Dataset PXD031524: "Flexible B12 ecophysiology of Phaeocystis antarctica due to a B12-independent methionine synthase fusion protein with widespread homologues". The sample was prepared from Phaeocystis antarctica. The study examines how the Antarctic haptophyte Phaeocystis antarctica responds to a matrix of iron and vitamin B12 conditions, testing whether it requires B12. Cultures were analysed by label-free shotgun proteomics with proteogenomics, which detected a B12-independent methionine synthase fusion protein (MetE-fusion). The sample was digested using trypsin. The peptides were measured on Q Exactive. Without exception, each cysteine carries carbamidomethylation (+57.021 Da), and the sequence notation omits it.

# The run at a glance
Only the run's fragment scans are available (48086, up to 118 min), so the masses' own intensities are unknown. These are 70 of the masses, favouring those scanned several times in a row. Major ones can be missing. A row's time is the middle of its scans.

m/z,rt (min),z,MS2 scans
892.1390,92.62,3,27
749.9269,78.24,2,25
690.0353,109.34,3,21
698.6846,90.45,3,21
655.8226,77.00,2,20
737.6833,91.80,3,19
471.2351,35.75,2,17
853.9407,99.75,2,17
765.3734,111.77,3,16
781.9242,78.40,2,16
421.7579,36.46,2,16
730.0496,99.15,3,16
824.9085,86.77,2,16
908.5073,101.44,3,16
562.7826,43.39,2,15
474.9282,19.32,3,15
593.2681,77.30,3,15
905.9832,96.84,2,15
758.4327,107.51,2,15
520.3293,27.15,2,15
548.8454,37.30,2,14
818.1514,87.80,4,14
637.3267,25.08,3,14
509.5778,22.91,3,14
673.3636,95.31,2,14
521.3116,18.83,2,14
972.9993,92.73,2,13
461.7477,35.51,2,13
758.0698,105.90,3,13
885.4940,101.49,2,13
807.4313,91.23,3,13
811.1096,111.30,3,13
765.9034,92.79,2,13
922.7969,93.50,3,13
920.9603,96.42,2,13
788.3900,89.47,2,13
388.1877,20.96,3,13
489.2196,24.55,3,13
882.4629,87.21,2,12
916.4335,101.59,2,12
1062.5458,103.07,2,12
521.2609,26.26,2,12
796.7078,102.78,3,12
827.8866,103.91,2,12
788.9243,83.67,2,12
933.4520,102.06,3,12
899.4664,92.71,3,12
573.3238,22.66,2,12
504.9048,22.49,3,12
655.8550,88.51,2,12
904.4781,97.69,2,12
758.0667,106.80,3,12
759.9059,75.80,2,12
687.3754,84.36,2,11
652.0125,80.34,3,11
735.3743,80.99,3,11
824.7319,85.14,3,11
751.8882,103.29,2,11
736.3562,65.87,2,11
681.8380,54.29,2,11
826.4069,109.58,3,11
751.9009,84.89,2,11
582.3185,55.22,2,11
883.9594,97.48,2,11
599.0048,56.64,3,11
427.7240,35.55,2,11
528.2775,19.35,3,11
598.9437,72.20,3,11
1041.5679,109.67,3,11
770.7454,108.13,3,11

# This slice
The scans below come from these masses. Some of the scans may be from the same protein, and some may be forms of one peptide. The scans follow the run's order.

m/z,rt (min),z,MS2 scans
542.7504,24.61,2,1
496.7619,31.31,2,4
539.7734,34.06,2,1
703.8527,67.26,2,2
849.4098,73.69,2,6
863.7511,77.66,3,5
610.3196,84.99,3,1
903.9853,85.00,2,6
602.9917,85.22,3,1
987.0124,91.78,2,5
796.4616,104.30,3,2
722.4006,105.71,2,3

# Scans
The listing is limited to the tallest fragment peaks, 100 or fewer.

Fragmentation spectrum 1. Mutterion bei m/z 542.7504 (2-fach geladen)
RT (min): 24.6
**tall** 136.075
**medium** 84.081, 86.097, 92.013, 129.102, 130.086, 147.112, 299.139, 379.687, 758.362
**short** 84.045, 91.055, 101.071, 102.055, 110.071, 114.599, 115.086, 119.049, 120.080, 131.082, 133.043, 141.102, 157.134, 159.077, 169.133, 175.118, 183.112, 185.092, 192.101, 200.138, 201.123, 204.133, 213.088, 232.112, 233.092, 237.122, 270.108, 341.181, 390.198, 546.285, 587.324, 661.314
Assignments: 147.112 -> y1, 390.198 -> y3, 546.285 -> y5, 661.314 -> y6, 758.362 -> y7, 379.687 -> y7²⁺, 129.102 -> y1-H2O, 130.086 -> y1-NH3, 299.139 -> a2, 185.092 -> int. PD-CO, 213.088 -> int. PD, 270.108 -> int. PDG, 84.045 -> imm. E-H2O, 84.081 -> imm. K-NH3, 102.055 -> imm. E, 136.075 -> imm. Y
Proposed peptide: YYPDGVNEK
Match confidence: 0.99
Could also be: none
Source protein: AAA+ ATPase domain-containing protein (PANT1444_LOCUS16440, A0A7S0HTR0)

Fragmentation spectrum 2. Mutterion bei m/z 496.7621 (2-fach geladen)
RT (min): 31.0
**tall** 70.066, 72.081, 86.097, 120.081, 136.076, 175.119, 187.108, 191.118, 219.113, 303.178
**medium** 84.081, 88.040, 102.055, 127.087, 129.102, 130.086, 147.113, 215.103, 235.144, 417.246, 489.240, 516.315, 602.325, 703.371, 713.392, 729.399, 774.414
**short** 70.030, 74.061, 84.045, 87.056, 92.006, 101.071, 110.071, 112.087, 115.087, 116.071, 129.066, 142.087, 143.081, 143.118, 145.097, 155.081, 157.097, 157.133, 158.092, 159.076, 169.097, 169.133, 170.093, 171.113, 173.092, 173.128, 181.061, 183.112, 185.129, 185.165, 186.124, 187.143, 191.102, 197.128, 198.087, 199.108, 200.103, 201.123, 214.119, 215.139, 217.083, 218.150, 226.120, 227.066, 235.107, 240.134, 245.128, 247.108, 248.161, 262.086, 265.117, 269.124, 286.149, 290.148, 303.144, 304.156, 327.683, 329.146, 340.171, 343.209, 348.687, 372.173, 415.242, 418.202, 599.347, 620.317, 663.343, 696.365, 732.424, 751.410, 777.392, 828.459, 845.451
Assignments: 175.119 -> y1, 303.178 -> y2, 418.202 -> y3, 489.240 -> y4, 245.128 -> y4²⁺, 602.325 -> y5, 703.371 -> y6, 774.414 -> y7, 845.451 -> y8, 219.113 -> b2, 290.148 -> b3, 158.092 -> y1-NH3, 286.149 -> y2-NH3, 191.118 -> a2, 74.061 -> imm. T, 84.045 -> imm. Q-NH3, 86.097 -> imm. L/I, 88.040 -> imm. D, 101.071 -> imm. Q, 112.087 -> imm. R-NH3, 120.081 -> imm. F
Proposed peptide: FAATLADQR
Match confidence: 0.99
Could also be: none
Source protein: peptidylprolyl isomerase (PANT1444_LOCUS20519, A0A7S0I4M1)

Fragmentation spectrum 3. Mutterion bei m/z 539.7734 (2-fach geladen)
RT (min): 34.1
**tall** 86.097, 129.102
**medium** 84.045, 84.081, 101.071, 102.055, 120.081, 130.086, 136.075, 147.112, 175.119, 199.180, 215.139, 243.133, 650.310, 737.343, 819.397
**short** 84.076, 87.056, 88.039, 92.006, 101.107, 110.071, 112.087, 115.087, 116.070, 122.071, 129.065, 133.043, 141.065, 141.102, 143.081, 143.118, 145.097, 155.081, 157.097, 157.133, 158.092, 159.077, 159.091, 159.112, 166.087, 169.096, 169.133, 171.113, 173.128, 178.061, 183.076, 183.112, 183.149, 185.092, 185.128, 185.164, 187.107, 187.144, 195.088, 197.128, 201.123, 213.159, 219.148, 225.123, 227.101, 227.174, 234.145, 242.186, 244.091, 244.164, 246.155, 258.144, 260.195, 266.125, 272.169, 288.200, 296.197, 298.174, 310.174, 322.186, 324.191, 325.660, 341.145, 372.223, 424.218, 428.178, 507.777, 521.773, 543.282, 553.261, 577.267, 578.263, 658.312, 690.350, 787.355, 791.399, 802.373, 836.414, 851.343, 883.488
Assignments: 147.112 -> y1, 310.174 -> y2, 424.218 -> y3, 553.261 -> y4, 650.310 -> y5, 325.660 -> y5²⁺, 737.343 -> y6, 836.414 -> y7, 243.133 -> b2, 129.102 -> y1-H2O, 130.086 -> y1-NH3, 225.123 -> b2-H2O, 324.191 -> b3-H2O, 102.055 -> a1, 215.139 -> a2, 157.097 -> int. SP-CO, 159.112 -> int. VS-CO, 169.096 -> int. VS-H2O, 185.092 -> int. SP, 185.164 -> int. LV-CO, 187.107 -> int. VS, 213.159 -> int. LV, 227.101 -> int. PE, 244.091 -> int. EN, 341.145 -> int. PEN, 428.178 -> int. SPEN, 84.045 -> imm. E-H2O, 84.081 -> imm. K-NH3, 86.097 -> imm. L/I, 87.056 -> imm. N, 101.107 -> imm. K, 136.075 -> imm. Y
Proposed peptide: ELVSPENYK
Match confidence: 0.99
Could also be: none
Source protein: peptidylprolyl isomerase (PANT1444_LOCUS20519, A0A7S0I4M1)

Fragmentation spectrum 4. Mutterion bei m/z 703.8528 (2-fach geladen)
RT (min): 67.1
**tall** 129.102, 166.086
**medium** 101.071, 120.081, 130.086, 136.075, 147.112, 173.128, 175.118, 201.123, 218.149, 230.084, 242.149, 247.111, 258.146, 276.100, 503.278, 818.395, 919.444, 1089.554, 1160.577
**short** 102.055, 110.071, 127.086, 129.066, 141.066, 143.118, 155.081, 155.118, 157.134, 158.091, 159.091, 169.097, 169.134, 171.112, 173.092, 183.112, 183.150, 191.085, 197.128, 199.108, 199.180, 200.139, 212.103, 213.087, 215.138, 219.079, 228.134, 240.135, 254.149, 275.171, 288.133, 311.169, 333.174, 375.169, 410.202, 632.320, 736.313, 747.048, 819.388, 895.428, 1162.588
Assignments: 147.112 -> y1, 218.149 -> y2, 333.174 -> y3, 503.278 -> y5, 632.320 -> y6, 818.395 -> y7, 919.444 -> y8, 1089.554 -> y10, 1160.577 -> y11, 247.111 -> b2, 375.169 -> b4, 129.102 -> y1-H2O, 130.086 -> y1-NH3, 200.139 -> y2-H2O, 201.123 -> y2-NH3, 183.112 -> b2-CH4SO, 254.149 -> b3-CH4SO, 311.169 -> b4-CH4SO, 242.149 -> int. AGL, 276.100 -> int. M[+15.9949]AG, 102.055 -> imm. E, 159.091 -> imm. W
Proposed peptide: VM[+15.9949]AGLTWEGLDAK
Match confidence: 0.99
Could also be: none
Source protein: peptidylprolyl isomerase (PANT1444_LOCUS20519, A0A7S0I4M1)

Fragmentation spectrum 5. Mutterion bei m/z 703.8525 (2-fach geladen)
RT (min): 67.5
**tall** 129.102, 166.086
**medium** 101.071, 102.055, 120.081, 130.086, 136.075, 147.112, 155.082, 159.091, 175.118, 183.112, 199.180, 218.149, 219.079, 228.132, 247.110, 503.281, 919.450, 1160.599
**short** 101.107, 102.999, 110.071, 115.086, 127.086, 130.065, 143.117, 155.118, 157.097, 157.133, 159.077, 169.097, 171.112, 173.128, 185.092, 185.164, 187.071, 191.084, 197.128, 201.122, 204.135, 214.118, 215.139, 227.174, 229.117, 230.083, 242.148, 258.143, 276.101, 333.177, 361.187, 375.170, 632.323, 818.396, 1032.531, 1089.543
The same precursor as scan 4 and at about the same time. Recurring here: that scan's y1, y2, y3, y5, y6, y7, y8 and y11.
Assignments: 147.112 -> y1, 218.149 -> y2, 333.177 -> y3, 503.281 -> y5, 632.323 -> y6, 818.396 -> y7, 919.450 -> y8, 1032.531 -> y9, 1160.599 -> y11, 247.110 -> b2, 375.170 -> b4, 129.102 -> y1-H2O, 130.086 -> y1-NH3, 201.122 -> y2-NH3, 183.112 -> b2-CH4SO, 242.148 -> int. AGL, 276.101 -> int. M[+15.9949]AG, 101.107 -> imm. K, 102.055 -> imm. E, 159.091 -> imm. W
Proposed peptide: VM[+15.9949]AGLTWEGLDAK
Match confidence: 0.99
Could also be: none
Source protein: peptidylprolyl isomerase (PANT1444_LOCUS20519, A0A7S0I4M1)

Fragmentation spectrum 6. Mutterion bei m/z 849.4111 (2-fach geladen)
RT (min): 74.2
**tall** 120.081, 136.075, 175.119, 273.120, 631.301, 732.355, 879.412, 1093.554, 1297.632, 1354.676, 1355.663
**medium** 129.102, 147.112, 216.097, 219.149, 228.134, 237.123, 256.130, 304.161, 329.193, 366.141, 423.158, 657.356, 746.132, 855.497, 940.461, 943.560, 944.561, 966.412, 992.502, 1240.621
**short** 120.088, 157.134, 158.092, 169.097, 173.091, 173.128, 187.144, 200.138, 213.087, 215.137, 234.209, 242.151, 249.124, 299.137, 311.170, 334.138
Assignments: 175.119 -> y1, 304.161 -> y2, 631.301 -> y5, 732.355 -> y6, 879.412 -> y7, 992.502 -> y8, 1093.554 -> y9, 1240.621 -> y10, 1297.632 -> y11, 1354.676 -> y12, 216.097 -> b2, 273.120 -> b3, 158.092 -> y1-NH3, 187.144 -> int. TL-CO, 215.137 -> int. TL, 249.124 -> int. FT, 120.081 -> imm. F
Proposed peptide: TNGAGGFTLFTPSE[+14.0157]ER
Match confidence: 0.80
Could also be: TNGAGGFTLFTPSEE[+14.0157]R (0.05); anything else (0.15)
Source protein: AAA+ ATPase domain-containing protein (PANT1444_LOCUS16440, A0A7S0HTR0)

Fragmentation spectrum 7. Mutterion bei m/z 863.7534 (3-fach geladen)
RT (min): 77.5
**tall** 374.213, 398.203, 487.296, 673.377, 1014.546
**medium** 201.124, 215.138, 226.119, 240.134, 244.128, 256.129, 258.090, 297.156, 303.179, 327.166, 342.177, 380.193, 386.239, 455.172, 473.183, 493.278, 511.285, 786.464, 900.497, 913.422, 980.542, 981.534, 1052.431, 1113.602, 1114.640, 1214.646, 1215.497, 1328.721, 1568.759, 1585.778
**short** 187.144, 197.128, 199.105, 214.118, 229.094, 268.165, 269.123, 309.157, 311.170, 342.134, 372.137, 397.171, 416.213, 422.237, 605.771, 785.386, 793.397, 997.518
Assignments: no ion series assigned
Proposed peptide: unknown

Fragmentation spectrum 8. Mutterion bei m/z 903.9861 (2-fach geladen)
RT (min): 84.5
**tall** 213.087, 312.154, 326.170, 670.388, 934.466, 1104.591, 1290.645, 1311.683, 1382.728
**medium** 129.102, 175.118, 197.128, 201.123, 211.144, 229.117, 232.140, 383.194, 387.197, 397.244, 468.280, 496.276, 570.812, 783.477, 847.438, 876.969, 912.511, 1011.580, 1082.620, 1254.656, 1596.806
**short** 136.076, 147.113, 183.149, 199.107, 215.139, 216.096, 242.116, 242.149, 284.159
Assignments: 175.118 -> y1, 232.140 -> y2, 670.388 -> y6, 783.477 -> y7, 912.511 -> y8, 1011.580 -> y9, 1082.620 -> y10, 1254.656 -> y12, 1311.683 -> y13, 1382.728 -> y14, 1596.806 -> y16, 847.438 -> y17²⁺, 211.144 -> b2, 326.170 -> b3, 496.276 -> b5, 183.149 -> a2, 468.280 -> a5, 201.123 -> int. VE-CO, 213.087 -> int. PD, 229.117 -> int. VE, 312.154 -> int. PDV, 383.194 -> int. PDVA
Proposed peptide: LPDVAGGDAVEIPLVEGR
Match confidence: 0.99
Could also be: none
Source protein: peptidylprolyl isomerase (PANT1444_LOCUS20519, A0A7S0I4M1)

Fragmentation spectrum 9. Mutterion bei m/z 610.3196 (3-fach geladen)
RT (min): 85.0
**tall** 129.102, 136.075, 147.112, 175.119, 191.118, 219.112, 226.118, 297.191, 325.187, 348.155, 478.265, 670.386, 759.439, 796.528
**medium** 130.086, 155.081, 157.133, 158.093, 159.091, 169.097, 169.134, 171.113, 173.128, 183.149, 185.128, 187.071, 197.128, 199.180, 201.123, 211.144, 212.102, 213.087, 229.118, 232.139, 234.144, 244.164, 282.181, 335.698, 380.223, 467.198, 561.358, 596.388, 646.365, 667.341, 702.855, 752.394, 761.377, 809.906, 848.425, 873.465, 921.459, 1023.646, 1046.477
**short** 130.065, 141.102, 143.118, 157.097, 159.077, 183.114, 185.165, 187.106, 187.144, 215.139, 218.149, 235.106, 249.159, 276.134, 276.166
Assignments: 175.119 -> y1, 232.139 -> y2, 670.386 -> y6, 335.698 -> y6²⁺, 667.341 -> y13²⁺, 702.855 -> y14²⁺, 752.394 -> y15²⁺, 809.906 -> y16²⁺, 211.144 -> b2, 1046.477 -> b11, 158.093 -> y1-NH3, 478.265 -> b5-H2O, 183.149 -> a2
Proposed peptide: LPDVAGGDAVEIPLVEGR and a sodium ion in place of a proton (+21.982 Da), position not fixed by the fragments
Match confidence: 0.40
Could also be: anything else (0.60)
Source protein: peptidylprolyl isomerase (PANT1444_LOCUS20519, A0A7S0I4M1), if the peptide is right

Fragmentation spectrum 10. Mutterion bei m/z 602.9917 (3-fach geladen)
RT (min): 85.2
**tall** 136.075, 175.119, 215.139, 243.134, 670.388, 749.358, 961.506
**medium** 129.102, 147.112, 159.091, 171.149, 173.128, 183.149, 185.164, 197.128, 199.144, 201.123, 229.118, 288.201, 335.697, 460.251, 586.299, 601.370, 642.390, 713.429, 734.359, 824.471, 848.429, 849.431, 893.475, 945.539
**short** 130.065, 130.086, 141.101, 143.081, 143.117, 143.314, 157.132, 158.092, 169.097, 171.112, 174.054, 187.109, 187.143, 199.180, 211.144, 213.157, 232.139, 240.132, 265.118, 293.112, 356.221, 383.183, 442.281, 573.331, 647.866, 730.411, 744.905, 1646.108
The same neutral mass as scan 8, at another charge. Shared peaks include that scan's b2, y1, y2 and y6.
Assignments: 175.119 -> y1, 232.139 -> y2, 460.251 -> y4, 573.331 -> y5, 670.388 -> y6, 335.697 -> y6²⁺, 211.144 -> b2, 158.092 -> y1-NH3, 183.149 -> a2
Proposed peptide: LPDVAGGDAVEIPLVEGR
Match confidence: 0.90
Could also be: none
Source protein: peptidylprolyl isomerase (PANT1444_LOCUS20519, A0A7S0I4M1)

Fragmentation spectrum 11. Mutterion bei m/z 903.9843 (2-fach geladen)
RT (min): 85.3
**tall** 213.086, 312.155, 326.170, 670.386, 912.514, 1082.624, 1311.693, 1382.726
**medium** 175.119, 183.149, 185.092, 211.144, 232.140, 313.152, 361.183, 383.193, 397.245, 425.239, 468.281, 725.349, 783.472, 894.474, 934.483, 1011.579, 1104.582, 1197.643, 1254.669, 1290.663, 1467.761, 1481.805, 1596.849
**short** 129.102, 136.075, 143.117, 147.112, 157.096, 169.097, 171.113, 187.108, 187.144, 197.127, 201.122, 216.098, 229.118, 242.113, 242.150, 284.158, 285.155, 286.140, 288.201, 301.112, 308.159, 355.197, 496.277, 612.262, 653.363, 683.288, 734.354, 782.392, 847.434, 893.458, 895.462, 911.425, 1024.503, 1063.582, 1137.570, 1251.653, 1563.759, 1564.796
The same neutral mass as scan 10, at another charge and at about the same time. Shared peaks include scan 10's b2, y1, y2 and y6.
Assignments: 175.119 -> y1, 232.140 -> y2, 361.183 -> y3, 670.386 -> y6, 783.472 -> y7, 912.514 -> y8, 1011.579 -> y9, 1082.624 -> y10, 1197.643 -> y11, 1254.669 -> y12, 1311.693 -> y13, 1382.726 -> y14, 1481.805 -> y15, 847.434 -> y17²⁺, 211.144 -> b2, 326.170 -> b3, 425.239 -> b4, 496.277 -> b5, 725.349 -> b8, 895.462 -> b10, 1024.503 -> b11, 1137.570 -> b12, 653.363 -> y6-NH3, 308.159 -> b3-H2O, 183.149 -> a2, 397.245 -> a4, 468.281 -> a5, 143.117 -> int. VA-CO, 171.113 -> int. VA, 185.092 -> int. PD-CO, 201.122 -> int. VE-CO, 213.086 -> int. PD, 229.118 -> int. VE, 285.155 -> int. VAGG, 286.140 -> int. DVA, 301.112 -> int. AGGD, 312.155 -> int. PDV, 383.193 -> int. PDVA
Proposed peptide: LPDVAGGDAVEIPLVEGR
Match confidence: 0.99
Could also be: none
Source protein: peptidylprolyl isomerase (PANT1444_LOCUS20519, A0A7S0I4M1)

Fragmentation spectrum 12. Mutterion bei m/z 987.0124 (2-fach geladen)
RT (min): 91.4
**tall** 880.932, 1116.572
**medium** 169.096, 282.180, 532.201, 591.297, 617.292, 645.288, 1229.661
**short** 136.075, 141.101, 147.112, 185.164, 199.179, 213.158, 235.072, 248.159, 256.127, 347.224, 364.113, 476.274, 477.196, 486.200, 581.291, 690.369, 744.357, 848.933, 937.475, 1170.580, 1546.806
Assignments: 147.112 -> y1, 248.159 -> y2, 347.224 -> y3, 476.274 -> y4, 591.297 -> y5, 690.369 -> y6, 1116.572 -> y10, 1229.661 -> y11, 880.932 -> y16²⁺, 937.475 -> y17²⁺, 213.158 -> b2, 744.357 -> b7, 1170.580 -> b11, 848.933 -> y16-CH4SO²⁺, 185.164 -> a2, 141.101 -> int. PA-CO, 169.096 -> int. PA, 235.072 -> int. SM[+15.9949], 256.127 -> int. PAS, 282.180 -> int. LPA, 364.113 -> int. SM[+15.9949]E, 645.288 -> int. PASM[+15.9949]EL
Proposed peptide: VLPASM[+15.9949]ELPESIVDEVTK
Match confidence: 0.99
Could also be: none
Source protein: peptidylprolyl isomerase (PANT1444_LOCUS20519, A0A7S0I4M1)

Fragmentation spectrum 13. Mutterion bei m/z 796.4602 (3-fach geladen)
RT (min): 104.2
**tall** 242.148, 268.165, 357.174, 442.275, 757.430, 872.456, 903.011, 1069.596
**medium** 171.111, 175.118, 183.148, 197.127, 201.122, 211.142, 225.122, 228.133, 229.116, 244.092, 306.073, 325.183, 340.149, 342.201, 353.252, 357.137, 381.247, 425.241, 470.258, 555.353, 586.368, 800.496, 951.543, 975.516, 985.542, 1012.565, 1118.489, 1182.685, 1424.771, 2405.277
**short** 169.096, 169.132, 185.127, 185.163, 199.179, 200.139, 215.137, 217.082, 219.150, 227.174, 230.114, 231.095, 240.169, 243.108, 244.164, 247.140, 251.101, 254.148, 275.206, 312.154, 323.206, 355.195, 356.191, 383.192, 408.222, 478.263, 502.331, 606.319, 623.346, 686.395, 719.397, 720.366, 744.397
Assignments: no ion series assigned
Proposed peptide: not identified

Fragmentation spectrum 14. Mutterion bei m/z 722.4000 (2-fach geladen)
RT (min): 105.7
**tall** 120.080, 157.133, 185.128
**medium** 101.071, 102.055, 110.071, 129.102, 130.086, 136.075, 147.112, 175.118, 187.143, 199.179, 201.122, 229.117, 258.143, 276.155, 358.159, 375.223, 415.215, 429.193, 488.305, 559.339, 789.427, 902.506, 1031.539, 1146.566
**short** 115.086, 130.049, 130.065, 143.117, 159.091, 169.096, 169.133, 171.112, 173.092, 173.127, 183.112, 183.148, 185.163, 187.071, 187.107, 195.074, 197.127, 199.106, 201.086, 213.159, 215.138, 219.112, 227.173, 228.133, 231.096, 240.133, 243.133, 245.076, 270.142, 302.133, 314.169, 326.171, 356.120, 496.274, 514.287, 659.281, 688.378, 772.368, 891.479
Assignments: 147.112 -> y1, 276.155 -> y2, 375.223 -> y3, 488.305 -> y4, 559.339 -> y5, 688.378 -> y6, 789.427 -> y7, 902.506 -> y8, 1031.539 -> y9, 1146.566 -> y10, 185.128 -> b2, 129.102 -> y1-H2O, 130.086 -> y1-NH3, 258.143 -> y2-H2O, 157.133 -> a2, 302.133 -> int. TEA, 314.169 -> int. EAL, 358.159 -> int. LDE, 415.215 -> int. LTEA, 102.055 -> imm. E
Proposed peptide: ALLDELTEALVEK
Match confidence: 0.99
Could also be: none
Source protein: AAA+ ATPase domain-containing protein (PANT1444_LOCUS16440, A0A7S0HTR0)

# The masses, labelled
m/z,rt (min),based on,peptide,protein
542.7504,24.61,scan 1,YYPDGVNEK,AAA+ ATPase domain-containing protein (A0A7S0HTR0)
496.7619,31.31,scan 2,FAATLADQR,peptidylprolyl isomerase (A0A7S0I4M1)
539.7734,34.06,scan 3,ELVSPENYK,peptidylprolyl isomerase (A0A7S0I4M1)
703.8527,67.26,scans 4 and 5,VM[+15.9949]AGLTWEGLDAK,peptidylprolyl isomerase (A0A7S0I4M1)
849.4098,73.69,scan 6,TNGAGGFTLFTPSE[+14.0157]ER (site uncertain),AAA+ ATPase domain-containing protein (A0A7S0HTR0)
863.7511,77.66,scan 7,unknown,-
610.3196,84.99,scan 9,LPDVAGGDAVEIPLVEGR + a sodium ion in place of a proton (+21.982 Da) (site open) (only a guess),"peptidylprolyl isomerase (A0A7S0I4M1), if the peptide is right"
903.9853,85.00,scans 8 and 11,LPDVAGGDAVEIPLVEGR,peptidylprolyl isomerase (A0A7S0I4M1)
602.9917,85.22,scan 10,LPDVAGGDAVEIPLVEGR,peptidylprolyl isomerase (A0A7S0I4M1)
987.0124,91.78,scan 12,VLPASM[+15.9949]ELPESIVDEVTK,peptidylprolyl isomerase (A0A7S0I4M1)
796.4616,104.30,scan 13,unknown,-
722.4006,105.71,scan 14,ALLDELTEALVEK,AAA+ ATPase domain-containing protein (A0A7S0HTR0)

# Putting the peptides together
- Scans 1, 6 and 14: 3 peptides of AAA+ ATPase domain-containing protein (PANT1444_LOCUS16440, A0A7S0HTR0). These scans cover residues 186-201, 315-327 and 342-350 of its 360 residues.
- Scans 2, 3, 4, 5, 8, 10, 11 and 12: 5 peptides of peptidylprolyl isomerase (PANT1444_LOCUS20519, A0A7S0I4M1). These scans cover residues 241-258, 321-333, 361-378, 381-389 and 400-408 of its 547 residues. Scan 9 may belong here too.